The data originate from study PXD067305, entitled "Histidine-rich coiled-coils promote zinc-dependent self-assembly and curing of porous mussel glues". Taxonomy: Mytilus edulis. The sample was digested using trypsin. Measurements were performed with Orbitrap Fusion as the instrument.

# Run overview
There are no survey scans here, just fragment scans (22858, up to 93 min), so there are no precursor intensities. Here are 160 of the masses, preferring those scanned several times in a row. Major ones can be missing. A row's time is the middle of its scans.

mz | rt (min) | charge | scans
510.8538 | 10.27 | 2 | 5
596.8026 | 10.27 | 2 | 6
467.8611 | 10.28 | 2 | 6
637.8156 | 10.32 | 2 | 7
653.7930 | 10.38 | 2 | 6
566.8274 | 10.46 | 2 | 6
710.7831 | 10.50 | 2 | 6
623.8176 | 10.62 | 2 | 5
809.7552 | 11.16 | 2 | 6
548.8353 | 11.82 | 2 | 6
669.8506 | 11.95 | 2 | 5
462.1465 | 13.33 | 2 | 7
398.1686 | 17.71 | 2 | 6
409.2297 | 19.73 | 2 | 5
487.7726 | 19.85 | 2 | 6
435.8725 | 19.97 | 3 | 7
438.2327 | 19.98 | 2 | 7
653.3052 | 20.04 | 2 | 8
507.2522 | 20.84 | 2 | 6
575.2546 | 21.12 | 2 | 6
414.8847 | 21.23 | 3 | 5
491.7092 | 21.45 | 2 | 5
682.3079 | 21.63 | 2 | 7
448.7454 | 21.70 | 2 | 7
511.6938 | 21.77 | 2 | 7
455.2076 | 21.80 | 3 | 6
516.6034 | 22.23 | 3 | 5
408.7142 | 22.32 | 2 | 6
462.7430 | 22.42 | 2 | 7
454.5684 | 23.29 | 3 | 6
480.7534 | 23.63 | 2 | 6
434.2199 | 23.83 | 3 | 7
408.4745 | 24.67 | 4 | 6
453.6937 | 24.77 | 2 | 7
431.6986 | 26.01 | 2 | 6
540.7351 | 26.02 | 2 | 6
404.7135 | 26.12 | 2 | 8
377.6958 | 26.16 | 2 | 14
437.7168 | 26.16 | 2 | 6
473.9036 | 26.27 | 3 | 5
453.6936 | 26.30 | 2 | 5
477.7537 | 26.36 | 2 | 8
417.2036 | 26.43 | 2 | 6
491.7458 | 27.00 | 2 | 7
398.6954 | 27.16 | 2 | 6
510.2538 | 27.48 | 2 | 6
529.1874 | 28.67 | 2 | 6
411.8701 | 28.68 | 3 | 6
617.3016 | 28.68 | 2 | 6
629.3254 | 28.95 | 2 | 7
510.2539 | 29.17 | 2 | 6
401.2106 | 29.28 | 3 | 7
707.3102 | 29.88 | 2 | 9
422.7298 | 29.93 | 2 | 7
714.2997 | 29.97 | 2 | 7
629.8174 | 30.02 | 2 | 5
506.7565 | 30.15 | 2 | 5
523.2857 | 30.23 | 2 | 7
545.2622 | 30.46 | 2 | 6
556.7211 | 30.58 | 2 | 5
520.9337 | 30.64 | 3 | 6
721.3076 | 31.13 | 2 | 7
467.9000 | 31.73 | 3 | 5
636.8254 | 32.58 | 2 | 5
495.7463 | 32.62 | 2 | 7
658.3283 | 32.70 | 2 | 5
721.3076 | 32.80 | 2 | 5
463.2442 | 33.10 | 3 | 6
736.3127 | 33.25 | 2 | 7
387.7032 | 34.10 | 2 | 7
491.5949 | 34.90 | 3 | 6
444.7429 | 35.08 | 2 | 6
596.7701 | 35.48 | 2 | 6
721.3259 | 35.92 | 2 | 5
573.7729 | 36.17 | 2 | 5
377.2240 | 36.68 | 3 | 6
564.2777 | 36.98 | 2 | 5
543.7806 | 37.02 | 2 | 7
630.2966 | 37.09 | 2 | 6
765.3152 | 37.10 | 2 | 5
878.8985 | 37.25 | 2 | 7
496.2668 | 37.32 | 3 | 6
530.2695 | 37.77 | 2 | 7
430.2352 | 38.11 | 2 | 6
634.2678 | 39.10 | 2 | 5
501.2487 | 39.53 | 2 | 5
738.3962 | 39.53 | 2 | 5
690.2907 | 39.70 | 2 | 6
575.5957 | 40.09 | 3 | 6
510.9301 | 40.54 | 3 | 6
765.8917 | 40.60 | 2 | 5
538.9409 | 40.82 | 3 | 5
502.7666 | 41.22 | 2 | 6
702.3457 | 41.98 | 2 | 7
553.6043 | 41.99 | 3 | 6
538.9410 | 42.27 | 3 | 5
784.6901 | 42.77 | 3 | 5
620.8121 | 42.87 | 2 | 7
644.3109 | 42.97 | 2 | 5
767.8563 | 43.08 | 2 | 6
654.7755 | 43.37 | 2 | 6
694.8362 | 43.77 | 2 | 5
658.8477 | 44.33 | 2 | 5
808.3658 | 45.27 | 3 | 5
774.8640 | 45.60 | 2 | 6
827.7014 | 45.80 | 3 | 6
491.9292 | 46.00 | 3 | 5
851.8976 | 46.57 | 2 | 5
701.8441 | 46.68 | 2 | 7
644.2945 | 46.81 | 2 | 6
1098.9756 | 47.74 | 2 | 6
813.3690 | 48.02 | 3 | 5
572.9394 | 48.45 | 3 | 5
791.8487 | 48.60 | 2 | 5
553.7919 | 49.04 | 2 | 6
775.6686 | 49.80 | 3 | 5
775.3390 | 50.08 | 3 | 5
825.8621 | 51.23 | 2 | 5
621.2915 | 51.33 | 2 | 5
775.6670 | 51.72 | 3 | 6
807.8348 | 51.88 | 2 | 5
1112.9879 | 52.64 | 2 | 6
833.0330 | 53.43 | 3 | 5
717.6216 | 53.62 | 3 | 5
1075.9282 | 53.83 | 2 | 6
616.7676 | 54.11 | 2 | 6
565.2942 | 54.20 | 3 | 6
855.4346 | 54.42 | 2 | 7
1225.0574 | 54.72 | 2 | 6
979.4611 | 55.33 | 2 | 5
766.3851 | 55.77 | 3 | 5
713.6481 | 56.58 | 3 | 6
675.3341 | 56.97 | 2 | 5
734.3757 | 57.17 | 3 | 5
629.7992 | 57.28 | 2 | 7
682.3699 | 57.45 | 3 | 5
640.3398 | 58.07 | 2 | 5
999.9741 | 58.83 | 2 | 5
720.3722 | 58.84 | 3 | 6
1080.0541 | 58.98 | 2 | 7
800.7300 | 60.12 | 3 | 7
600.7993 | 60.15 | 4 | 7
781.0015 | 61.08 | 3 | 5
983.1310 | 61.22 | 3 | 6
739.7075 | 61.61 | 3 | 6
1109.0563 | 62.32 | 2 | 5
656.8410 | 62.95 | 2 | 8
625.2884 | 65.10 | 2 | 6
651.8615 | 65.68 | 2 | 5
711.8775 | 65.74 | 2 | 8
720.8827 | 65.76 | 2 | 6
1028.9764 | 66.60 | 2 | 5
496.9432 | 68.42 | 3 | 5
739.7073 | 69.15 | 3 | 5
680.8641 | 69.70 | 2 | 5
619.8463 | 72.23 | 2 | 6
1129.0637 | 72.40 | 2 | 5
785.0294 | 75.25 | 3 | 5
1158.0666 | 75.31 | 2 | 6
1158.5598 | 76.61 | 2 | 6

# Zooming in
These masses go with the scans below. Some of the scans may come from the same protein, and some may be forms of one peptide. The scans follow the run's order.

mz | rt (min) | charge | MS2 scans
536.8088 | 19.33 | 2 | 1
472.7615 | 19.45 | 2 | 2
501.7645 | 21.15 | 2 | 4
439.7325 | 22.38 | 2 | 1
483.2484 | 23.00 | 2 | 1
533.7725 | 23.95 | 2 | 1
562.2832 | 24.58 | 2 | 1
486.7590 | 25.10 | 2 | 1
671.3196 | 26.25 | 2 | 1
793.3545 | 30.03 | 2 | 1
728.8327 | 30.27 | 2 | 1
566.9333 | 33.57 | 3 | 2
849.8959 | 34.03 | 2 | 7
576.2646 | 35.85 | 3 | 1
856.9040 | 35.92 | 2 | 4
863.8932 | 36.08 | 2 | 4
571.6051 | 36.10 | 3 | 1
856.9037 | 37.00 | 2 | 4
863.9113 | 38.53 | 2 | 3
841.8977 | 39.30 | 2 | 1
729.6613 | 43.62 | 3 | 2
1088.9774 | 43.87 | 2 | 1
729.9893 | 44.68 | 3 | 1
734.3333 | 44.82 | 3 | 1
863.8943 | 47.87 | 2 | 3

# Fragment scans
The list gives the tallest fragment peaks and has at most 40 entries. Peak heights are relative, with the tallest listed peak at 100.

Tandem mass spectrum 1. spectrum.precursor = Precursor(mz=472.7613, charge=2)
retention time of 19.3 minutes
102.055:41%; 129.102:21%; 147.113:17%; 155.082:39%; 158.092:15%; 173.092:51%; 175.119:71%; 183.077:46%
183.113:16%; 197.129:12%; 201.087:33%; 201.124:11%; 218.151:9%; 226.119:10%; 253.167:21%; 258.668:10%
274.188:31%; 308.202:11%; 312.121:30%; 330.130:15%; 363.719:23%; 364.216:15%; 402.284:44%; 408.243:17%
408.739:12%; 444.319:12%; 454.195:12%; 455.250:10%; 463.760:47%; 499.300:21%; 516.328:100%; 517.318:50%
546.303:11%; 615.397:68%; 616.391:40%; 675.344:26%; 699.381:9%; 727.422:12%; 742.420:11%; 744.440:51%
Likeliest peptide: EAEVNKVR
Est. probability: 99%
Matched peaks:
175.119  y1
274.188  y2
402.284  y3
516.328  y4
258.668  y4++
615.397  y5
308.202  y5++
744.440  y6
408.243  y7++
201.087  b2
330.130  b3
158.092  y1-NH3
499.300  y4-NH3
363.719  y6-H2O++
183.077  b2-H2O
312.121  b3-H2O
102.055  a1
173.092  a2
463.760  parent-H2O++

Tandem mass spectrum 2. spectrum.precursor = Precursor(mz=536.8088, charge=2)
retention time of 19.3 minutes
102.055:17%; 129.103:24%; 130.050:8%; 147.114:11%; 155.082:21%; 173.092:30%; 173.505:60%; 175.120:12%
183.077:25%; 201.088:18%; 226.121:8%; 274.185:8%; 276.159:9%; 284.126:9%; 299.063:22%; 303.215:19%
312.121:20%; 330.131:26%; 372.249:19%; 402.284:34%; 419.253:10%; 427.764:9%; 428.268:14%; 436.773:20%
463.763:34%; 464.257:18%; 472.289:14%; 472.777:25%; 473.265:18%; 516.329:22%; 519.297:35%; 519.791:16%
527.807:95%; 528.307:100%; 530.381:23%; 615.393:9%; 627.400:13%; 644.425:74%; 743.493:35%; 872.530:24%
Against scan 1, this peptide measures about 128.10 Da heavier. The peaks in common include scan 1's b2 and b3. Moved by the same mass: scan 1's y1 to 303.215 (y2 here), y2 to 402.284 (y3 here), y3 to 530.381 (y4 here), y4 to 644.425 (y5 here), y5 to 743.493 (y6 here).
Likeliest peptide: EAEVNKVRK
Est. probability: 99%
Matched peaks:
147.114  y1
303.215  y2
402.284  y3
530.381  y4
644.425  y5
743.493  y6
372.249  y6++
872.530  y7
436.773  y7++
472.289  y8++
201.088  b2
330.131  b3
463.763  b8++
129.103  y1-H2O
627.400  y5-NH3
427.764  y7-H2O++
183.077  b2-H2O
312.121  b3-H2O
102.055  a1
173.092  a2
527.807  parent-H2O++
528.307  parent-H2O++ isotope

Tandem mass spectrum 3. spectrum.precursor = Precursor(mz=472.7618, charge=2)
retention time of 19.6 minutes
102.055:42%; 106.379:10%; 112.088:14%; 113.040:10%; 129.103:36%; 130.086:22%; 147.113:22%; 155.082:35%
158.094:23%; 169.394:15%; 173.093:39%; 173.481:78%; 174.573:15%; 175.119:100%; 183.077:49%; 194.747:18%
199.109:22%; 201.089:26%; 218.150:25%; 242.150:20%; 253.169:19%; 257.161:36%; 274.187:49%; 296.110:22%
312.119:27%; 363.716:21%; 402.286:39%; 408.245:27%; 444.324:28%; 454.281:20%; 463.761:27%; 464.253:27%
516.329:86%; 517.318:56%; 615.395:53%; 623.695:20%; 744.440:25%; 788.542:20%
Same precursor as scan 1 and at about the same time. Recurring here: scan 1's b2, y1, y2, y3, y4, y5, y6 and y7++.
Likeliest peptide: EAEVNKVR
Est. probability: 99%
Matched peaks:
175.119  y1
274.187  y2
402.286  y3
516.329  y4
615.395  y5
744.440  y6
408.245  y7++
201.089  b2
158.094  y1-NH3
257.161  y2-NH3
363.716  y6-H2O++
183.077  b2-H2O
312.119  b3-H2O
102.055  a1
173.093  a2
463.761  parent-H2O++
464.253  parent-NH3++
112.088  imm(R-NH3)

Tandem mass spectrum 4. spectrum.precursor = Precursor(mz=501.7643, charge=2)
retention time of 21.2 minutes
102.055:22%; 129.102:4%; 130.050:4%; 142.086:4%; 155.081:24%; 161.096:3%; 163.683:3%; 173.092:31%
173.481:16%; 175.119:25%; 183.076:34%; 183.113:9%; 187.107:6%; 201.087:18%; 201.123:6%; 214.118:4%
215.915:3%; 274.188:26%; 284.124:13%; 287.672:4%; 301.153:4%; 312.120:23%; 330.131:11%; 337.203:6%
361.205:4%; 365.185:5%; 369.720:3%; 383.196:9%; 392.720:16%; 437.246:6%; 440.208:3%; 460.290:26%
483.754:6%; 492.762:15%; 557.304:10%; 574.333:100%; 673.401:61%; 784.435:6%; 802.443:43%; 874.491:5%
Relative to scan 3, this peptide measures about 58.00 Da heavier. The peaks in common include scan 3's b2, y1 and y2. Shifted by that mass, divided by the ion's charge: that scan's y3 to 460.290, y4 to 574.333, y5 to 673.401, y6 to 802.443, y7++ to 437.246.
Likeliest peptide: EAEVNK(+58.01)VR
Est. probability: 75%
Matched peaks:
175.119  y1
274.188  y2
460.290  y3
574.333  y4
287.672  y4++
673.401  y5
337.203  y5++
802.443  y6
437.246  y7++
201.087  b2
330.131  b3
557.304  y4-NH3
784.435  y6-H2O
392.720  y6-H2O++
183.076  b2-H2O
312.120  b3-H2O
102.055  a1
173.092  a2
492.762  parent-H2O++
214.118  VN internal
301.153  NK(+58.01) internal

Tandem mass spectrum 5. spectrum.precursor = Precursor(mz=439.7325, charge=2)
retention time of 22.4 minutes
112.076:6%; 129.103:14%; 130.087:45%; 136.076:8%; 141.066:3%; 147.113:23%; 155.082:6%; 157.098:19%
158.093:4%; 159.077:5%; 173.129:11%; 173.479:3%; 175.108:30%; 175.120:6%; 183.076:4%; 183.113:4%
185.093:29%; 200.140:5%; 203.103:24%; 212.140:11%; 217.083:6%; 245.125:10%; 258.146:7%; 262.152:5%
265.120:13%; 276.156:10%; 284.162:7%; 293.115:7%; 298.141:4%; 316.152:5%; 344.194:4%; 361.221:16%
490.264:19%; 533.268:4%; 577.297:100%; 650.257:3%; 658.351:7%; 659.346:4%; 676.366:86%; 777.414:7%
Likeliest peptide: TTVSEVSR
Est. probability: 99%
Matched peaks:
175.120  y1
262.152  y2
361.221  y3
490.264  y4
577.297  y5
676.366  y6
777.414  y7
203.103  b2
158.093  y1-NH3
245.125  y2-NH3
344.194  y3-NH3
658.351  y6-H2O
659.346  y6-NH3
185.093  b2-H2O
284.162  b3-H2O
175.108  a2
217.083  SE internal
298.141  VSE-H2O internal
316.152  VSE internal

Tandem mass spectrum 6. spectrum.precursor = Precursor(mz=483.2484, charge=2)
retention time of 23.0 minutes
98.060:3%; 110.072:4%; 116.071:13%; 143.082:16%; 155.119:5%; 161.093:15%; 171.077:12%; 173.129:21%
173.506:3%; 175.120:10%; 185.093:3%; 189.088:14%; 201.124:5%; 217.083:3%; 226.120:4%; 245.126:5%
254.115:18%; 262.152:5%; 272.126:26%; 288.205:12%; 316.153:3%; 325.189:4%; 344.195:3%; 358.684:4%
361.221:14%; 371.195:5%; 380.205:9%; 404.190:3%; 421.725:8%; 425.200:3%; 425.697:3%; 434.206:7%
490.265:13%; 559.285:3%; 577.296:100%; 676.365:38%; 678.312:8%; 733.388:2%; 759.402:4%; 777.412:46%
Compared with scan 5, this peptide measures about 87.03 Da heavier. Shared peaks include that scan's y1, y2, y3, y4, y5, y6 and y7.
Likeliest peptide: STTVSEVSR
Est. probability: 99%
Matched peaks:
175.120  y1
262.152  y2
361.221  y3
490.265  y4
577.296  y5
676.365  y6
777.412  y7
189.088  b2
245.126  y2-NH3
344.195  y3-NH3
559.285  y5-H2O
759.402  y7-H2O
380.205  y7-H2O++
171.077  b2-H2O
272.126  b3-H2O
371.195  b4-H2O
161.093  a2
173.129  TV-CO internal
201.124  TV internal
217.083  SE internal
316.153  VSE internal

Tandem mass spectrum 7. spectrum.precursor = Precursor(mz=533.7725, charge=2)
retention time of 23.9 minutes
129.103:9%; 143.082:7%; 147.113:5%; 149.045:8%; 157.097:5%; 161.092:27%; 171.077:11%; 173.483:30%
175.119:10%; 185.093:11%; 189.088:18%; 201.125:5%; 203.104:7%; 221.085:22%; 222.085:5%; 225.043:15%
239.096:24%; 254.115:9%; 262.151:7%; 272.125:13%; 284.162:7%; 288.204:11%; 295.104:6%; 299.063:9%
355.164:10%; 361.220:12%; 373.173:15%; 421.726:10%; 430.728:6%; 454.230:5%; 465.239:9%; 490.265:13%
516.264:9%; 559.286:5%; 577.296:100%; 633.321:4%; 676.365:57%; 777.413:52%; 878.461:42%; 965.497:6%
Against scan 6, the neutral mass is about 101.05 Da heavier. Recurring here: that scan's y1, y2, y3, y4, y5, y6 and y7.
Likeliest peptide: TSTTVSEVSR
Est. probability: 99%
Matched peaks:
175.119  y1
262.151  y2
361.220  y3
490.265  y4
577.296  y5
676.365  y6
777.413  y7
878.461  y8
965.497  y9
189.088  b2
559.286  y5-H2O
430.728  y8-H2O++
171.077  b2-H2O
272.125  b3-H2O
373.173  b4-H2O
161.092  a2
185.093  TT-H2O internal
201.125  TV internal
203.104  TT internal

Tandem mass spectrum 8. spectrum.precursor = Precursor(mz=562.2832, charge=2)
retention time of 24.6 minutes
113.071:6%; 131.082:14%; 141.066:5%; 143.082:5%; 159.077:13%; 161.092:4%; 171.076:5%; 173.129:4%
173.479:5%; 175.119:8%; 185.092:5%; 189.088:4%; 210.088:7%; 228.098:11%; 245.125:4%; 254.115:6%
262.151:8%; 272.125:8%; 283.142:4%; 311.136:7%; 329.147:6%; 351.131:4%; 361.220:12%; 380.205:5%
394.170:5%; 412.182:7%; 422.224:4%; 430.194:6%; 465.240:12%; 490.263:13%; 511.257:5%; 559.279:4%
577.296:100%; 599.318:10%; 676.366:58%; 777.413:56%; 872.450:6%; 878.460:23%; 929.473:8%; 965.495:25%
Compared with scan 7, this peptide measures about 57.02 Da heavier. The peaks in common include scan 7's y2, y3, y4, y5, y6, y7, y8 and y9.
Likeliest peptide: GTSTTVSEVSR
Est. probability: 99%
Matched peaks:
175.119  y1
262.151  y2
361.220  y3
490.263  y4
577.296  y5
676.366  y6
777.413  y7
878.460  y8
965.495  y9
159.077  b2
245.125  y2-NH3
559.279  y5-H2O
380.205  y7-H2O++
141.066  b2-H2O
228.098  b3-H2O
329.147  b4-H2O
430.194  b5-H2O
131.082  a2
161.092  TS-CO internal
171.076  TS-H2O internal
189.088  TS internal

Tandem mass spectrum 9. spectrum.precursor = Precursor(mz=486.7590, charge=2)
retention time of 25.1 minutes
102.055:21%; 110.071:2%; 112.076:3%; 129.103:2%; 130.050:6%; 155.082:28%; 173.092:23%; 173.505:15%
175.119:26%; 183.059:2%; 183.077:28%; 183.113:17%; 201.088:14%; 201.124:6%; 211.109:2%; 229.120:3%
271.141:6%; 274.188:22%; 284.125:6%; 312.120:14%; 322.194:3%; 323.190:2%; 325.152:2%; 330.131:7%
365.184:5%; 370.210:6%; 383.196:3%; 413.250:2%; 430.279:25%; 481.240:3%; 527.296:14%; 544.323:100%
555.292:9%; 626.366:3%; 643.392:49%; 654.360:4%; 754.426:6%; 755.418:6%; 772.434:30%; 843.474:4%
Relative to scan 3, the neutral mass is about 27.99 Da heavier. Recurring here: that scan's b2, y1 and y2. Shifted by that mass: that scan's y3 to 430.279, y4 to 544.323, y5 to 643.392, y6 to 772.434.
Likeliest peptide: EAEVNK(+27.99)VR
Est. probability: 90%
Matched peaks:
175.119  y1
274.188  y2
430.279  y3
544.323  y4
643.392  y5
772.434  y6
843.474  y7
201.088  b2
330.131  b3
413.250  y3-NH3
527.296  y4-NH3
626.366  y5-NH3
754.426  y6-H2O
183.077  b2-H2O
312.120  b3-H2O
102.055  a1
173.092  a2
201.124  EV-CO internal
211.109  EV-H2O internal
229.120  EV internal
271.141  NK(+27.99) internal
370.210  VNK(+27.99) internal

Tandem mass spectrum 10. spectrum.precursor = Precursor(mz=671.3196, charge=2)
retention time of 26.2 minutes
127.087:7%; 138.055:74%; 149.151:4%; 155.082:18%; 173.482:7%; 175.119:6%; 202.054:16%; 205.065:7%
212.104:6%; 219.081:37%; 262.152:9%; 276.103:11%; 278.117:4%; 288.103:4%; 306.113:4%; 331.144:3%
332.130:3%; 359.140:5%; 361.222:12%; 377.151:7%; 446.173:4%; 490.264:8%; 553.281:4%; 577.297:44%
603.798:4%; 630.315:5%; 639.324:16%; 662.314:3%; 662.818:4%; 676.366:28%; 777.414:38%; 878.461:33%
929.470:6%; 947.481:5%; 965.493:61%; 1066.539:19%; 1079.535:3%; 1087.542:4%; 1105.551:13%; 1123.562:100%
Against scan 8, the neutral mass is about 218.07 Da heavier. Recurring here: that scan's y2, y3, y4, y5, y6, y7, y8 and y9. Moved by the same mass: scan 8's b2 to 377.151 (b4 here).
Likeliest peptide: AM(+15.99)GTSTTVSEVSR
Est. probability: 99%
Matched peaks:
175.119  y1
262.152  y2
361.222  y3
490.264  y4
577.297  y5
676.366  y6
777.414  y7
878.461  y8
965.493  y9
1066.539  y10
1123.562  y11
219.081  b2
276.103  b3
377.151  b4
947.481  y9-H2O
1105.551  y11-H2O
553.281  y11-H2O++
155.082  b2-CH4SO
212.104  b3-CH4SO
359.140  b4-H2O
446.173  b5-H2O
639.324  parent-CH4SO++
662.314  parent-H2O++
205.065  M(+15.99)G internal
288.103  M(+15.99)GT-H2O internal
306.113  M(+15.99)GT internal
662.818  parent-H2O++ isotope

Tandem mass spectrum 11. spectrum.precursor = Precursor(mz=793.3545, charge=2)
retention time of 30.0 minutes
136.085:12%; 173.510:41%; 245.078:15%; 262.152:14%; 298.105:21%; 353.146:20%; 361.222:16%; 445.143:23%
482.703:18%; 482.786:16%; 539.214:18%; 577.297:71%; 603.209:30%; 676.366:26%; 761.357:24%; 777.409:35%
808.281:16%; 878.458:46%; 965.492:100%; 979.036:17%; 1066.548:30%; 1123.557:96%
Compared with scan 10, this peptide measures about 244.07 Da heavier. Recurring here: scan 10's y3, y5, y6, y7, y8, y9, y10 and y11.
Likeliest peptide: EDAM(+15.99)GTSTTVSEVSR
Est. probability: 99%
Matched peaks:
262.152  y2
361.222  y3
577.297  y5
676.366  y6
777.409  y7
878.458  y8
965.492  y9
1066.548  y10
1123.557  y11
245.078  b2
298.105  b3-H2O
445.143  b4-H2O
603.209  b6-H2O
761.357  parent-CH4SO++

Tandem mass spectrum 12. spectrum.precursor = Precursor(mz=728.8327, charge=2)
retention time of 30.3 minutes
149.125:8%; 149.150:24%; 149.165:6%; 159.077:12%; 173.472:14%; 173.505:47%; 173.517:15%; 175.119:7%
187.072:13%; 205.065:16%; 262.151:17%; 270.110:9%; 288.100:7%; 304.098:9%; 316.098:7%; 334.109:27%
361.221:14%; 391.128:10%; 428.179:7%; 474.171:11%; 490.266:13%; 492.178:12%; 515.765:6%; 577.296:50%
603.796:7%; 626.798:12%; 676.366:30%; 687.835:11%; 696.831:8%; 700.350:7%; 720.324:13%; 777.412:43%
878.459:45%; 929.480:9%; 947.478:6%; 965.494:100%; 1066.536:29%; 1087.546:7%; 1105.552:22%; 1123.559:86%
Against scan 10, this peptide measures about 115.03 Da heavier. The peaks in common include that scan's y4, y5, y6, y7, y8, y9, y10 and y11. Shifted by that mass: that scan's b2 to 334.109 (b3 here), b3 to 391.128 (b4 here), b4 to 492.178 (b5 here).
Likeliest peptide: DAM(+15.99)GTSTTVSEVSR
Est. probability: 99%
Matched peaks:
175.119  y1
262.151  y2
361.221  y3
490.266  y4
577.296  y5
676.366  y6
777.412  y7
878.459  y8
965.494  y9
1066.536  y10
1123.559  y11
187.072  b2
334.109  b3
391.128  b4
492.178  b5
947.478  y9-H2O
1105.552  y11-H2O
626.798  y12-H2O++
270.110  b3-CH4SO
316.098  b3-H2O
428.179  b5-CH4SO
474.171  b5-H2O
159.077  a2
720.324  parent-NH3++
205.065  M(+15.99)G internal

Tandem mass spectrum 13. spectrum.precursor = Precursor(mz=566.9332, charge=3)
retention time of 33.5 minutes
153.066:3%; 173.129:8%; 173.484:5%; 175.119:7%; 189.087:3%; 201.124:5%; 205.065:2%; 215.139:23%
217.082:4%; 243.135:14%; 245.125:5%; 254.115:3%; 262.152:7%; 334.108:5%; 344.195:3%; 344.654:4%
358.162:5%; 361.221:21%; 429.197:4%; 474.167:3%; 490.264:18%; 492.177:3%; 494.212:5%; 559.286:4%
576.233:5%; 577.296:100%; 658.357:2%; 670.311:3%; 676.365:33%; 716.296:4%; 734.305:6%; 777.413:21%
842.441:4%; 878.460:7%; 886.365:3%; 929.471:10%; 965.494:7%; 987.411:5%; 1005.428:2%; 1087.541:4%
Compared with scan 11, this peptide measures about 113.08 Da heavier. Recurring here: scan 11's y2, y3, y5, y6, y7, y8 and y9. Shifted by that mass: scan 11's b2 to 358.162 (b3 here).
Likeliest peptide: LEDAM(+15.99)GTSTTVSEVSR
Est. probability: 99%
Matched peaks:
175.119  y1
262.152  y2
361.221  y3
490.264  y4
577.296  y5
676.365  y6
777.413  y7
878.460  y8
965.494  y9
243.135  b2
358.162  b3
429.197  b4
576.233  b5
734.305  b7
245.125  y2-NH3
344.195  y3-NH3
559.286  y5-H2O
658.357  y6-H2O
670.311  b7-CH4SO
716.296  b7-H2O
1005.428  b10-H2O
215.139  a2
173.129  TV-CO internal
189.087  TS internal
201.124  TV internal
205.065  M(+15.99)G internal
217.082  SE internal
334.108  DAM(+15.99) internal

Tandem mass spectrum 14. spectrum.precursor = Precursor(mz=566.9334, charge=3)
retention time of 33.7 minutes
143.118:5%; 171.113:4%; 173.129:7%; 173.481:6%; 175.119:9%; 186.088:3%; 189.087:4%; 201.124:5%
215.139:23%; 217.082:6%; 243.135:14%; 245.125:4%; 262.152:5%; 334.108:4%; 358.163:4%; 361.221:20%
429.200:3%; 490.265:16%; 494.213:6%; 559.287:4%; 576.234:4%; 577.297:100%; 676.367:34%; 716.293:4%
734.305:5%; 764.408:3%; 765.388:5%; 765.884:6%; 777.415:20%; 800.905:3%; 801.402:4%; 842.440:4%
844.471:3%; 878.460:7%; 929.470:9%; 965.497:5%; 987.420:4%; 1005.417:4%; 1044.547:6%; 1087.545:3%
Same precursor as scan 13 and at about the same time. Recurring here: that scan's y2, y3, y4, y5, y6, y7, y8 and y9.
Likeliest peptide: LEDAM(+15.99)GTSTTVSEVSR
Est. probability: 99%
Matched peaks:
175.119  y1
262.152  y2
361.221  y3
490.265  y4
577.297  y5
676.367  y6
777.415  y7
878.460  y8
965.497  y9
243.135  b2
358.163  b3
429.200  b4
576.234  b5
734.305  b7
245.125  y2-NH3
559.287  y5-H2O
716.293  b7-H2O
1005.417  b10-H2O
215.139  a2
173.129  TV-CO internal
189.087  TS internal
201.124  TV internal
217.082  SE internal
334.108  DAM(+15.99) internal

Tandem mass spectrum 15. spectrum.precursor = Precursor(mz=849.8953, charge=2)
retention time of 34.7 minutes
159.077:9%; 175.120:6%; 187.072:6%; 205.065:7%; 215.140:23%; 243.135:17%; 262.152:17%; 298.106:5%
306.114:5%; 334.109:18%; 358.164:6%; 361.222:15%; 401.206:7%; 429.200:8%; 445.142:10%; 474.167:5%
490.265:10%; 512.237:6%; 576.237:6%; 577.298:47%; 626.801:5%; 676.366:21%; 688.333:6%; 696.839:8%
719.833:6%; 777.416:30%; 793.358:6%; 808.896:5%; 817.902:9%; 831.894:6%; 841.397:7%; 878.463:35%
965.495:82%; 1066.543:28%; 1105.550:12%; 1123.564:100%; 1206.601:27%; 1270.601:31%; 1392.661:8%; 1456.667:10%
Same neutral mass as scan 13, at another charge. Shared peaks include scan 13's y2, y3, y4, y5, y6, y7, y8 and y9.
Likeliest peptide: LEDAM(+15.99)GTSTTVSEVSR
Est. probability: 99%
Matched peaks:
175.120  y1
262.152  y2
361.222  y3
490.265  y4
577.298  y5
676.366  y6
777.416  y7
878.463  y8
965.495  y9
1066.543  y10
1123.564  y11
1270.601  y12
1456.667  y14
793.358  y15++
243.135  b2
358.164  b3
429.200  b4
576.237  b5
1105.550  y11-H2O
1206.601  y12-CH4SO
626.801  y12-H2O++
1392.661  y14-CH4SO
719.833  y14-H2O++
512.237  b5-CH4SO
215.140  a2
401.206  a4
817.902  parent-CH4SO++
159.077  GT internal
187.072  DA internal
205.065  M(+15.99)G internal
306.114  M(+15.99)GT internal
334.109  DAM(+15.99) internal

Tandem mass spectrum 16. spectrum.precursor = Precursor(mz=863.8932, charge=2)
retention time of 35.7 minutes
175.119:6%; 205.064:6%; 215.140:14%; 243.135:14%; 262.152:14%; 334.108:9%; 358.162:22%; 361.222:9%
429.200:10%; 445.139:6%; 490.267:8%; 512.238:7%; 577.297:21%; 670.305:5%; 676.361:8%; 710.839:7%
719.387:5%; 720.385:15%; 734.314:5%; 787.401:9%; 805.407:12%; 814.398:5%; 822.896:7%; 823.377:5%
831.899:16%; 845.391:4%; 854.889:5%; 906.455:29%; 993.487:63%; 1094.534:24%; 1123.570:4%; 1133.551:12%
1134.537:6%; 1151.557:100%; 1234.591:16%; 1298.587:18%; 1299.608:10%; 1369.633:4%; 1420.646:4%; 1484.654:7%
Compared with scan 14, this peptide measures about 27.99 Da heavier. Recurring here: that scan's b3, b4, y1, y2, y3, y4, y5 and y6. Moved by the same mass: scan 14's y7 to 805.407, y8 to 906.455, y9 to 993.487.
Likeliest peptide: LEDAM(+15.99)GTSTT(+27.99)VSEVSR
Est. probability: 85%
Matched peaks:
175.119  y1
262.152  y2
361.222  y3
490.267  y4
577.297  y5
676.361  y6
805.407  y7
906.455  y8
993.487  y9
1094.534  y10
1151.557  y11
1298.587  y12
1369.633  y13
1484.654  y14
243.135  b2
358.162  b3
429.200  b4
787.401  y7-H2O
1133.551  y11-H2O
1134.537  y11-NH3
1234.591  y12-CH4SO
512.238  b5-CH4SO
670.305  b7-CH4SO
215.140  a2
831.899  parent-CH4SO++
854.889  parent-H2O++
205.064  M(+15.99)G internal
334.108  DAM(+15.99) internal

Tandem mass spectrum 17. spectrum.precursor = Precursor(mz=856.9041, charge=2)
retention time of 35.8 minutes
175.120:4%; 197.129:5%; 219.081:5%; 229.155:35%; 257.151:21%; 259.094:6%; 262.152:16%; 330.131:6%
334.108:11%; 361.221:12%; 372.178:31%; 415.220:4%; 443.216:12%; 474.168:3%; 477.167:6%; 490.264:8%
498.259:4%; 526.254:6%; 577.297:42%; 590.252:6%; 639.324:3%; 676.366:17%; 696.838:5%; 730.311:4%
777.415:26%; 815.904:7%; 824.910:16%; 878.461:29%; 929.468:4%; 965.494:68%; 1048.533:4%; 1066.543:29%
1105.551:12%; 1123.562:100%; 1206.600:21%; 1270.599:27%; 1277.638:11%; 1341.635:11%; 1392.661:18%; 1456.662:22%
Compared with scan 14, this peptide measures about 14.02 Da heavier. Recurring here: that scan's y2, y3, y4, y5, y6, y7, y8 and y9. Moved by the same mass: that scan's b2 to 257.151, b3 to 372.178, b4 to 443.216, b5 to 590.252.
Likeliest peptide: LE(+14.02)DAM(+15.99)GTSTTVSEVSR
Est. probability: 90%
Matched peaks:
175.120  y1
262.152  y2
361.221  y3
490.264  y4
577.297  y5
676.366  y6
777.415  y7
878.461  y8
965.494  y9
1066.543  y10
1123.562  y11
1270.599  y12
1341.635  y13
1456.662  y14
257.151  b2
372.178  b3
443.216  b4
590.252  b5
1048.533  y10-H2O
1105.551  y11-H2O
1206.600  y12-CH4SO
1277.638  y13-CH4SO
1392.661  y14-CH4SO
526.254  b5-CH4SO
730.311  b7-H2O
229.155  a2
415.220  a4
824.910  parent-CH4SO++
219.081  AM(+15.99) internal
259.094  E(+14.02)D internal
330.131  E(+14.02)DA internal
334.108  DAM(+15.99) internal
477.167  E(+14.02)DAM(+15.99) internal

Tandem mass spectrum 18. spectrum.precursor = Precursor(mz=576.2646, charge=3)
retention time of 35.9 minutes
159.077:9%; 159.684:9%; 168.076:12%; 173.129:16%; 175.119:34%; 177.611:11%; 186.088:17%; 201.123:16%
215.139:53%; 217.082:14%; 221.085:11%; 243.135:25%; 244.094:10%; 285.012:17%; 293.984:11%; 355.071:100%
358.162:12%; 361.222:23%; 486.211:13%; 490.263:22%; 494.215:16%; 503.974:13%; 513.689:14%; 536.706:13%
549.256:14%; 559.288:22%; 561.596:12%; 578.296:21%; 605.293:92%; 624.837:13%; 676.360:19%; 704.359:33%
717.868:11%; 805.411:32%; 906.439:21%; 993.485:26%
The same neutral mass as scan 16, in a different charge state and at about the same time. A modification may sit on another residue here, which would move the fragments between the two sites. Recurring here: that scan's b2, b3, y1, y3, y4, y7 and y9.
Likeliest peptide: LEDAM(+15.99)GTSTTVS(+27.99)EVSR
Est. probability: 90%
Matched peaks:
175.119  y1
361.222  y3
490.263  y4
605.293  y5
704.359  y6
805.411  y7
993.485  y9
243.135  b2
358.162  b3
215.139  a2
159.077  GT internal
173.129  TV-CO internal
201.123  TV internal

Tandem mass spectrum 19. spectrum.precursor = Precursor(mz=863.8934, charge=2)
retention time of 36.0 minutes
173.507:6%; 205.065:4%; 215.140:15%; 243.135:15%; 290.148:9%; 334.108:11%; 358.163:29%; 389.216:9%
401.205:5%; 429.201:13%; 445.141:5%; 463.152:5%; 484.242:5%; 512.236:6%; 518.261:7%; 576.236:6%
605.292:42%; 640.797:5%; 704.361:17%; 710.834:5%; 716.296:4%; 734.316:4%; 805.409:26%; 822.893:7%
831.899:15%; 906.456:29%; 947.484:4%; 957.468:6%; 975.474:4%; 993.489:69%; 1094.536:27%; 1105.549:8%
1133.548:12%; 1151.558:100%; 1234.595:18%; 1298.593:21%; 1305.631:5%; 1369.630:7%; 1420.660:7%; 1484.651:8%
Same neutral mass as scan 18, in a different charge state and at about the same time. A modification may sit on another residue here, which would move the fragments between the two sites. Shared peaks include scan 18's b2, b3, y5, y6, y7 and y9.
Likeliest peptide: LEDAM(+15.99)GTSTTVSEVS(+27.99)R
Est. probability: 90%
Matched peaks:
290.148  y2
389.216  y3
518.261  y4
605.292  y5
704.361  y6
805.409  y7
906.456  y8
993.489  y9
1094.536  y10
1151.558  y11
1298.593  y12
1369.630  y13
1484.651  y14
243.135  b2
358.163  b3
429.201  b4
576.236  b5
975.474  y9-H2O
1133.548  y11-H2O
1234.595  y12-CH4SO
640.797  y12-H2O++
1305.631  y13-CH4SO
1420.660  y14-CH4SO
512.236  b5-CH4SO
716.296  b7-H2O
215.140  a2
401.205  a4
831.899  parent-CH4SO++
205.065  M(+15.99)G internal
334.108  DAM(+15.99) internal
463.152  EDAM(+15.99) internal

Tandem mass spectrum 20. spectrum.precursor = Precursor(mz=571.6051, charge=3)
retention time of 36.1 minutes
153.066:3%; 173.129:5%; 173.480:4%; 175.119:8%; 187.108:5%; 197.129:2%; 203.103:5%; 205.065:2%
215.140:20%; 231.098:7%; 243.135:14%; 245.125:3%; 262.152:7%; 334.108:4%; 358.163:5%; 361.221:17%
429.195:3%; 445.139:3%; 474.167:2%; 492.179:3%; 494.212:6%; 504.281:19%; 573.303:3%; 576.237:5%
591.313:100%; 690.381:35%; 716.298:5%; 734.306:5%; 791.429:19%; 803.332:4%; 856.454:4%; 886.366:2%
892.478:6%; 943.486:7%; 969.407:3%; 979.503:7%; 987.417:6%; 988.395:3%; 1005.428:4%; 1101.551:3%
The same neutral mass as scan 17, at another charge and at about the same time. A modification may sit on another residue here, which would move the fragments between the two sites. The peaks in common include scan 17's y1, y2 and y3.
Likeliest peptide: LEDAM(+15.99)GTSTTVSE(+14.02)VSR
Est. probability: 90%
Matched peaks:
175.119  y1
262.152  y2
361.221  y3
504.281  y4
591.313  y5
690.381  y6
791.429  y7
892.478  y8
979.503  y9
243.135  b2
358.163  b3
576.237  b5
734.306  b7
245.125  y2-NH3
573.303  y5-H2O
716.298  b7-H2O
803.332  b8-H2O
1005.428  b10-H2O
215.140  a2
187.108  VS internal
203.103  TT internal
205.065  M(+15.99)G internal
231.098  SE(+14.02) internal
334.108  DAM(+15.99) internal

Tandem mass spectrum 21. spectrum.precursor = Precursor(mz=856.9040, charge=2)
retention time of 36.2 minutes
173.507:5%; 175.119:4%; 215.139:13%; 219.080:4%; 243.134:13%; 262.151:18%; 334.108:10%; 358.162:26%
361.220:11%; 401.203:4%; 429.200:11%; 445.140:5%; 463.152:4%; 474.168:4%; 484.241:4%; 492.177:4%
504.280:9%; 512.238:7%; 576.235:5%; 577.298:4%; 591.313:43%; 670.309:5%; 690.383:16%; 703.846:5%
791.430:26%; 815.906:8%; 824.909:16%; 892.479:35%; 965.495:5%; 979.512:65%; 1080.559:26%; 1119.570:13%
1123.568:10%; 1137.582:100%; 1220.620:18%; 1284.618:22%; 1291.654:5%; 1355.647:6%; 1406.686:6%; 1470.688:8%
Same neutral mass as scan 20, at another charge and at about the same time. Shared peaks include that scan's y2, y3, y4, y5, y6, y7, y8 and y9.
Likeliest peptide: LEDAM(+15.99)GTSTTVSE(+14.02)VSR
Est. probability: 90%
Matched peaks:
175.119  y1
262.151  y2
361.220  y3
504.280  y4
591.313  y5
690.383  y6
791.430  y7
892.479  y8
979.512  y9
1080.559  y10
1137.582  y11
1284.618  y12
1355.647  y13
1470.688  y14
243.134  b2
358.162  b3
429.200  b4
576.235  b5
1119.570  y11-H2O
1220.620  y12-CH4SO
1291.654  y13-CH4SO
1406.686  y14-CH4SO
512.238  b5-CH4SO
670.309  b7-CH4SO
215.139  a2
401.203  a4
824.909  parent-CH4SO++
219.080  AM(+15.99) internal
334.108  DAM(+15.99) internal
463.152  EDAM(+15.99) internal

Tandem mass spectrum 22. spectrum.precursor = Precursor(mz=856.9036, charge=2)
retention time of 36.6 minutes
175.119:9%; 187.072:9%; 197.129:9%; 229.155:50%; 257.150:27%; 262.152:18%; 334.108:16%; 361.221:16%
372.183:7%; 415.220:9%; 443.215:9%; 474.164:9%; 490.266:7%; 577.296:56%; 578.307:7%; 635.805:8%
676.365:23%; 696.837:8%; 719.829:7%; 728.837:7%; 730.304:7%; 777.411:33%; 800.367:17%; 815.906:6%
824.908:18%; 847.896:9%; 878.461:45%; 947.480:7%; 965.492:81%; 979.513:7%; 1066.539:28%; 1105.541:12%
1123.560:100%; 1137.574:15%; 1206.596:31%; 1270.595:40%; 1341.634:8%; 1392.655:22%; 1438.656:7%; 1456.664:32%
Same precursor as scan 21 and at about the same time. A modification may sit on another residue here, which would move the fragments between the two sites. Shared peaks include that scan's y1, y2 and y3.
Likeliest peptide: LE(+14.02)DAM(+15.99)GTSTTVSEVSR
Est. probability: 90%
Matched peaks:
175.119  y1
262.152  y2
361.221  y3
490.266  y4
577.296  y5
676.365  y6
777.411  y7
878.461  y8
965.492  y9
1066.539  y10
1123.560  y11
1270.595  y12
635.805  y12++
1341.634  y13
1456.664  y14
728.837  y14++
800.367  y15++
257.150  b2
443.215  b4
947.480  y9-H2O
1206.596  y12-CH4SO
1438.656  y14-H2O
696.837  y14-CH4SO++
719.829  y14-H2O++
730.304  b7-H2O
229.155  a2
415.220  a4
824.908  parent-CH4SO++
847.896  parent-H2O++
187.072  DA internal
334.108  DAM(+15.99) internal

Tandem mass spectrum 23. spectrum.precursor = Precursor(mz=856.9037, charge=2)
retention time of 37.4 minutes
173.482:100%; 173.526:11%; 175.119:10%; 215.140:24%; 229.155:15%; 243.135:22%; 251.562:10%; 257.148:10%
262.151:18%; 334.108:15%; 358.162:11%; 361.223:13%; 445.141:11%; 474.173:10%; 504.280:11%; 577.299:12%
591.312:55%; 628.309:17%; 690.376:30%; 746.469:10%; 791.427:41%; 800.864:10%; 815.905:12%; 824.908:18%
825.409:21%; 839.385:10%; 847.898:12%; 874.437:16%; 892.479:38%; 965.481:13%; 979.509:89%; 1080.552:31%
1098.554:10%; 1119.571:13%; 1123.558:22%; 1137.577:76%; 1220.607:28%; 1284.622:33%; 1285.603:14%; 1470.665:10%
The same precursor as scan 22. A modification may sit on another residue here, which would move the fragments between the two sites. Shared peaks include that scan's y1, y2 and y3.
Likeliest peptide: LEDAM(+15.99)GTSTTVSE(+14.02)VSR
Est. probability: 90%
Matched peaks:
175.119  y1
262.151  y2
361.223  y3
504.280  y4
591.312  y5
690.376  y6
791.427  y7
892.479  y8
979.509  y9
1080.552  y10
1137.577  y11
1284.622  y12
1470.665  y14
243.135  b2
358.162  b3
1119.571  y11-H2O
215.140  a2
824.908  parent-CH4SO++
847.898  parent-H2O++
334.108  DAM(+15.99) internal
825.409  parent-CH4SO++ isotope

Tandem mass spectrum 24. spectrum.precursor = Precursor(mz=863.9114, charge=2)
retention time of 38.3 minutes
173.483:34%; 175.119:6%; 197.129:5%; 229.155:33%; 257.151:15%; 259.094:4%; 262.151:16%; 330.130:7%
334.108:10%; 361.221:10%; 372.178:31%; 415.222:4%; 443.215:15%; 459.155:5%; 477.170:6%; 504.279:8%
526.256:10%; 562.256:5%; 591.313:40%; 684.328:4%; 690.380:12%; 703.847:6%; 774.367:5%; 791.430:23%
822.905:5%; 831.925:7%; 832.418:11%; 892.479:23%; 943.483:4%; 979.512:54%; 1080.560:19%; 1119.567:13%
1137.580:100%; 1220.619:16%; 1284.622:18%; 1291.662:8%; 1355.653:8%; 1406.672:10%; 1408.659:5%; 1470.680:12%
Against scan 17, the neutral mass is about 14.01 Da heavier. Shared peaks include that scan's b2, b3, b4, y1, y2 and y3. Moved by the same mass: scan 17's y4 to 504.279, y5 to 591.313, y6 to 690.380, y7 to 791.430, y8 to 892.479.
Likeliest peptide: LE(+14.02)DAM(+15.99)GTSTTVSE(+14.02)VSR
Est. probability: 90%
Matched peaks:
175.119  y1
262.151  y2
361.221  y3
504.279  y4
591.313  y5
690.380  y6
791.430  y7
892.479  y8
979.512  y9
1080.560  y10
1137.580  y11
1284.622  y12
1355.653  y13
1470.680  y14
257.151  b2
372.178  b3
443.215  b4
1119.567  y11-H2O
1220.619  y12-CH4SO
1291.662  y13-CH4SO
526.256  b5-CH4SO
684.328  b7-CH4SO
229.155  a2
415.222  a4
259.094  E(+14.02)D internal
330.130  E(+14.02)DA internal
334.108  DAM(+15.99) internal
477.170  E(+14.02)DAM(+15.99) internal

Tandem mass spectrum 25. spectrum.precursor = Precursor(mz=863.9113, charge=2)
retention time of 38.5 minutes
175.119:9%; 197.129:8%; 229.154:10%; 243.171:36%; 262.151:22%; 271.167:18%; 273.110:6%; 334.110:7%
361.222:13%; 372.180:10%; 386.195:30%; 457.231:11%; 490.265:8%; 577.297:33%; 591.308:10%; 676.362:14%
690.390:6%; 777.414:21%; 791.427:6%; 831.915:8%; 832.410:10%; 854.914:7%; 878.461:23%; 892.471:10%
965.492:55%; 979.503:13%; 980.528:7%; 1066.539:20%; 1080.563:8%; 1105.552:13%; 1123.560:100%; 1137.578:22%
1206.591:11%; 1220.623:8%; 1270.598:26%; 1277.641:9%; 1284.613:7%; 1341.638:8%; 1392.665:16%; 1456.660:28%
Likeliest peptide: no confident match

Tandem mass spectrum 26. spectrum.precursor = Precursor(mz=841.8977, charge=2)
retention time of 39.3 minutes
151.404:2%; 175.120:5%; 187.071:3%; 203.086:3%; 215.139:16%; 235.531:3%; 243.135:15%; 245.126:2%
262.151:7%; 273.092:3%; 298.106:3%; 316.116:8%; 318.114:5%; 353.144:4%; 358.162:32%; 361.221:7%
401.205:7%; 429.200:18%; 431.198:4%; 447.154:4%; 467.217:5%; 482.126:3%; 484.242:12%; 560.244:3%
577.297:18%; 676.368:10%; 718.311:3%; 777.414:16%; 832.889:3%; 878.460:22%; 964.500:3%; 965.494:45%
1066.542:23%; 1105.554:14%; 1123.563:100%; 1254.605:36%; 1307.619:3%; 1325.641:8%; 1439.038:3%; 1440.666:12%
Against scan 15, the neutral mass is about 16.00 Da lighter. Recurring here: that scan's y3, y5, y6, y7, y8, y9, y10 and y11. Moved by the same mass: scan 15's b5 to 560.244, y12 to 1254.605, y14 to 1440.666.
Likeliest peptide: LEDAMGTSTTVSEVSR
Est. probability: 99%
Matched peaks:
175.120  y1
262.151  y2
361.221  y3
577.297  y5
676.368  y6
777.414  y7
878.460  y8
965.494  y9
1066.542  y10
1123.563  y11
1254.605  y12
1325.641  y13
1440.666  y14
243.135  b2
358.162  b3
429.200  b4
560.244  b5
718.311  b7
245.126  y2-NH3
1105.554  y11-H2O
215.139  a2
401.205  a4
832.889  parent-H2O++
187.071  DA internal
203.086  AM internal
298.106  EDA-H2O internal
316.116  EDA internal
318.114  DAM internal
447.154  EDAM internal

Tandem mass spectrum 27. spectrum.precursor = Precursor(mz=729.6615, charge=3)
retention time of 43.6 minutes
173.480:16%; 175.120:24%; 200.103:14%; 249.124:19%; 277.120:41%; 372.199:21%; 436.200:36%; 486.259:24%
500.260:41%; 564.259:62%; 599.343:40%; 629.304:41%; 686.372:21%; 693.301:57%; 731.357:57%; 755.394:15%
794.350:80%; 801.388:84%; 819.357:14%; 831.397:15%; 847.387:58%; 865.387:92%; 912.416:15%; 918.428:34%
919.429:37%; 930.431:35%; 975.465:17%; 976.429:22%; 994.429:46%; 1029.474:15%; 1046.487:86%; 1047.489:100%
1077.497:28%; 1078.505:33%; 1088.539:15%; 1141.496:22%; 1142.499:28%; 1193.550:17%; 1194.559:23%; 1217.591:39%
Likeliest peptide: KDLELSC(+58.01)AQFEATEQNM(+15.99)R
Est. probability: 99%
Matched peaks:
175.120  y1
436.200  y3
564.259  y4
693.301  y5
794.350  y6
865.387  y7
994.429  y8
1141.496  y9
486.259  b4
599.343  b5
686.372  b6
847.387  b7
918.428  b8
1046.487  b9
1193.550  b10
372.199  y3-CH4SO
500.260  y4-CH4SO
629.304  y5-CH4SO
801.388  y7-CH4SO
930.431  y8-CH4SO
976.429  y8-H2O
1077.497  y9-CH4SO
200.103  AQ internal
249.124  FE-CO internal
277.120  FE internal
919.429  b8 isotope
1047.489  b9 isotope
1078.505  y9-CH4SO isotope
1142.499  y9 isotope
1194.559  b10 isotope

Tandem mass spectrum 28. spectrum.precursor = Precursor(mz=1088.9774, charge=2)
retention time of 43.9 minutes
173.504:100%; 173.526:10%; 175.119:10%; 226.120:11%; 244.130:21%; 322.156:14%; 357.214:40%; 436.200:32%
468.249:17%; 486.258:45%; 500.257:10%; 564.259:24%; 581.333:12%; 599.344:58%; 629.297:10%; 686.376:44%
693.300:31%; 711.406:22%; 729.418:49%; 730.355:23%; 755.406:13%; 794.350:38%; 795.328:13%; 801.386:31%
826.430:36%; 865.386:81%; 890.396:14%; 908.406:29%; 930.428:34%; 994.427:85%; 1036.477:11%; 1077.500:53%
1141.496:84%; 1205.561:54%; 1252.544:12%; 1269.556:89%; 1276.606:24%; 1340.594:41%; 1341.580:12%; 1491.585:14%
Compared with scan 27, this peptide measures about 10.02 Da lighter. Recurring here: scan 27's y1, y3, y4, y5, y6, y7, y8 and y9. Shifted by that mass: that scan's b8 to 908.406, b9 to 1036.477.
Likeliest peptide: KDLELSC(+47.98)AQFEATEQNM(+15.99)R
Est. probability: 90%
Matched peaks:
175.119  y1
322.156  y2
436.200  y3
564.259  y4
693.300  y5
794.350  y6
865.386  y7
994.427  y8
1141.496  y9
1269.556  y10
1340.594  y11
1491.585  y12
244.130  b2
357.214  b3
486.258  b4
599.344  b5
686.376  b6
908.406  b8
1036.477  b9
500.257  y4-CH4SO
730.355  y6-CH4SO
801.386  y7-CH4SO
930.428  y8-CH4SO
1077.500  y9-CH4SO
1205.561  y10-CH4SO
1252.544  y10-NH3
226.120  b2-H2O
468.249  b4-H2O
581.333  b5-H2O
890.396  b8-H2O

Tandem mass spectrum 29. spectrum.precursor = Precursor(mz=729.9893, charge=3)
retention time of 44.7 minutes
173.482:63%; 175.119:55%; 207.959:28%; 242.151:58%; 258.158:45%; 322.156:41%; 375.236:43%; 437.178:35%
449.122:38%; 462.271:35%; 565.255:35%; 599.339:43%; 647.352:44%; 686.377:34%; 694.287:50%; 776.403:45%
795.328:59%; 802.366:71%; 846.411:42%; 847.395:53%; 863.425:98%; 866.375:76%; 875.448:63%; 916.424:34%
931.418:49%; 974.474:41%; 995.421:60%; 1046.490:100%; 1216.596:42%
Against scan 27, the neutral mass is about 0.98 Da heavier. The peaks in common include that scan's b5, b6, b7, b9 and y1. Moved by the same mass: that scan's y3 to 437.178, y5 to 694.287, y6 to 795.328, y7 to 866.375, y8 to 995.421.
Likeliest peptide: KDLELSC(+58.01)AQFEATEQN(+0.98)M(+15.99)R
Est. probability: 98%
Matched peaks:
175.119  y1
322.156  y2
437.178  y3
694.287  y5
795.328  y6
866.375  y7
995.421  y8
599.339  b5
686.377  b6
847.395  b7
1046.490  b9
258.158  y2-CH4SO
931.418  y8-CH4SO

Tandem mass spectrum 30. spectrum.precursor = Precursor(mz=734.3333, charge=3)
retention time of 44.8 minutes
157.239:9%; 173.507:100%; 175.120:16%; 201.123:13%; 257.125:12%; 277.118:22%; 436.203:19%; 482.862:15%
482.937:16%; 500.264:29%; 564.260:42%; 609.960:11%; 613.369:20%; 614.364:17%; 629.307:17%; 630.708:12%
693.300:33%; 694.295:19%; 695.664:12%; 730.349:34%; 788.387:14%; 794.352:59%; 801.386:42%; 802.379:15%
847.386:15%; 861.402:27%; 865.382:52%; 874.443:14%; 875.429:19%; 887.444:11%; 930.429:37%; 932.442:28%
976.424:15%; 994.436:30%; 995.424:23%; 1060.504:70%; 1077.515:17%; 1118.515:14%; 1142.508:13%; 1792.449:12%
Against scan 27, this peptide measures about 14.02 Da heavier. The peaks in common include scan 27's y1, y3, y4, y5, y6, y7 and y8. Shifted by that mass: scan 27's b4 to 500.264, b7 to 861.402, b8 to 932.442, b9 to 1060.504.
Likeliest peptide: KDLE(+14.02)LSC(+58.01)AQFEATEQNM(+15.99)R
Est. probability: 70%
Other possibilities: KD(+14.02)LELSC(+58.01)AQFEATEQNM(+15.99)R (prob. 15%)
The doubt is over which residue is modified.
Matched peaks (top candidate):
175.120  y1
436.203  y3
564.260  y4
693.300  y5
794.352  y6
865.382  y7
994.436  y8
500.264  b4
861.402  b7
932.442  b8
1060.504  b9
629.307  y5-CH4SO
730.349  y6-CH4SO
801.386  y7-CH4SO
847.386  y7-H2O
930.429  y8-CH4SO
976.424  y8-H2O
201.123  LS internal
277.118  FE internal

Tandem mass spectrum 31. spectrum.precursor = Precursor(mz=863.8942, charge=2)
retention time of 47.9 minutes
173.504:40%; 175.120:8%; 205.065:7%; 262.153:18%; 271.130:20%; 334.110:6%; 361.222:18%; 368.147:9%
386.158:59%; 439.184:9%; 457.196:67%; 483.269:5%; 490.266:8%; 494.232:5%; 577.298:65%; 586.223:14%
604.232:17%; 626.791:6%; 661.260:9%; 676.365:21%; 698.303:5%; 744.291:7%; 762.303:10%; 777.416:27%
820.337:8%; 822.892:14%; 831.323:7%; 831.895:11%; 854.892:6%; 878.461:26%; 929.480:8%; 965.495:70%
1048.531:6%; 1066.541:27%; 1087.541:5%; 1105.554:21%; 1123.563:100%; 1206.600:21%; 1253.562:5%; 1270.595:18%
Same neutral mass as scan 18, at another charge, but 12 min later. A modification may sit on another residue here, which would move the fragments between the two sites. Recurring here: scan 18's y1, y3 and y4.
Likeliest peptide: (+27.99)-LEDAM(+15.99)GTSTTVSEVSR
Est. probability: 90%
Matched peaks:
175.120  y1
262.153  y2
361.222  y3
490.266  y4
577.298  y5
676.365  y6
777.416  y7
878.461  y8
965.495  y9
1066.541  y10
1123.563  y11
1270.595  y12
271.130  b2
386.158  b3
457.196  b4
604.232  b5
661.260  b6
762.303  b7
1048.531  y10-H2O
1105.554  y11-H2O
1206.600  y12-CH4SO
368.147  b3-H2O
439.184  b4-H2O
586.223  b5-H2O
698.303  b7-CH4SO
744.291  b7-H2O
831.323  b8-H2O
831.895  parent-CH4SO++
854.892  parent-H2O++
205.065  M(+15.99)G internal
334.110  DAM(+15.99) internal

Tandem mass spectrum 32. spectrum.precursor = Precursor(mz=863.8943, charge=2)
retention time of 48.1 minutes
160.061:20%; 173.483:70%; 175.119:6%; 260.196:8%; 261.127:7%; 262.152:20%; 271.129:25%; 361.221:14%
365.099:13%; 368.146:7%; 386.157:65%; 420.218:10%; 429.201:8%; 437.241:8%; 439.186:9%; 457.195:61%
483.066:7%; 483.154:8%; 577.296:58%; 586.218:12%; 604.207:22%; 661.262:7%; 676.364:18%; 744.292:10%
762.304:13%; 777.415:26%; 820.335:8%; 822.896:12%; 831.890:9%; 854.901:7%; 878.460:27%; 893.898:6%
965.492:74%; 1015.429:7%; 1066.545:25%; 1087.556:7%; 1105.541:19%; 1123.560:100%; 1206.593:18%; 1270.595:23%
Same precursor as scan 31 and at about the same time. The peaks in common include scan 31's y5, y6, y7, y8, y9, y10, y11 and y12.
Likeliest peptide: (+27.99)-LEDAM(+15.99)GTSTTVSEVSR
Est. probability: 85%
Matched peaks:
175.119  y1
262.152  y2
361.221  y3
577.296  y5
676.364  y6
777.415  y7
878.460  y8
965.492  y9
1066.545  y10
1123.560  y11
1270.595  y12
271.129  b2
386.157  b3
457.195  b4
762.304  b7
1105.541  y11-H2O
1206.593  y12-CH4SO
368.146  b3-H2O
439.186  b4-H2O
586.218  b5-H2O
744.292  b7-H2O
429.201  a4

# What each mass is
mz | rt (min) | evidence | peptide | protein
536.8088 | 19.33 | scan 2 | EAEVNKVRK | Paramyosin (A0A8S3RM96)
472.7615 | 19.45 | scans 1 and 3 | EAEVNKVR | Paramyosin (A0A8S3RM96)
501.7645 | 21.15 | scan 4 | EAEVNK(+58.01)VR (uncertain) | Paramyosin (A0A8S3RM96), if the peptide is right
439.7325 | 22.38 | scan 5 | TTVSEVSR | Paramyosin (A0A8S3RM96)
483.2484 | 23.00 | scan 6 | STTVSEVSR | Paramyosin (A0A8S3RM96)
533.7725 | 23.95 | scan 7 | TSTTVSEVSR | Paramyosin (A0A8S3RM96)
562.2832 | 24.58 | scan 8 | GTSTTVSEVSR | Paramyosin (A0A8S3RM96)
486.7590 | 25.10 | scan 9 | EAEVNK(+27.99)VR | Paramyosin (A0A8S3RM96)
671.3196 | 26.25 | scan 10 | AM(+15.99)GTSTTVSEVSR | Paramyosin (A0A8S3RM96)
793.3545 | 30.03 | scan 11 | EDAM(+15.99)GTSTTVSEVSR | Paramyosin (A0A8S3RM96)
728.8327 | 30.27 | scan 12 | DAM(+15.99)GTSTTVSEVSR | Paramyosin (A0A8S3RM96)
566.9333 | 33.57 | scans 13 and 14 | LEDAM(+15.99)GTSTTVSEVSR | Paramyosin (A0A8S3RM96)
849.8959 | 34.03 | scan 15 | LEDAM(+15.99)GTSTTVSEVSR | Paramyosin (A0A8S3RM96)
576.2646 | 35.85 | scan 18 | LEDAM(+15.99)GTSTTVS(+27.99)EVSR | Paramyosin (A0A8S3RM96)
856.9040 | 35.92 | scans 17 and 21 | LEDAM(+15.99)GTSTTVSE(+14.02)VSR | Paramyosin (A0A8S3RM96)
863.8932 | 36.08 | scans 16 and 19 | LEDAM(+15.99)GTSTTVSEVS(+27.99)R | Paramyosin (A0A8S3RM96)
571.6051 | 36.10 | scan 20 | LEDAM(+15.99)GTSTTVSE(+14.02)VSR | Paramyosin (A0A8S3RM96)
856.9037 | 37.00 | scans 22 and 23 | LEDAM(+15.99)GTSTTVSE(+14.02)VSR | Paramyosin (A0A8S3RM96)
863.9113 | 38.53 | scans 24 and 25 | LE(+14.02)DAM(+15.99)GTSTTVSE(+14.02)VSR | Paramyosin (A0A8S3RM96)
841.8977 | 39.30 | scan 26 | LEDAMGTSTTVSEVSR | Paramyosin (A0A8S3RM96)
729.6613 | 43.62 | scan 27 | KDLELSC(+58.01)AQFEATEQNM(+15.99)R | Paramyosin (A0A8S3RM96)
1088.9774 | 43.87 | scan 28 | KDLELSC(+47.98)AQFEATEQNM(+15.99)R | Paramyosin (A0A8S3RM96)
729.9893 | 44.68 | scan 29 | KDLELSC(+58.01)AQFEATEQN(+0.98)M(+15.99)R | Paramyosin (A0A8S3RM96)
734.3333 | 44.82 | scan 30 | KDLE(+14.02)LSC(+58.01)AQFEATEQNM(+15.99)R (site uncertain) | Paramyosin (A0A8S3RM96)
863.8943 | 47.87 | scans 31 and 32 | (+27.99)-LEDAM(+15.99)GTSTTVSEVSR | Paramyosin (A0A8S3RM96)

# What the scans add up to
- Scans 1, 2, 3, 5, 6, 7, 8, 9, 10, 11, 12, 13, 14, 15, 16, 17, 18, 19, 20, 21, 22, 23, 24, 26, 27, 28, 29, 30, 31 and 32: 11 peptides of Paramyosin (MEDL_24660, A0A8S3RM96). These scans cover residues 76-91 and 94-119 of its 869 residues. Scan 4 may belong here too.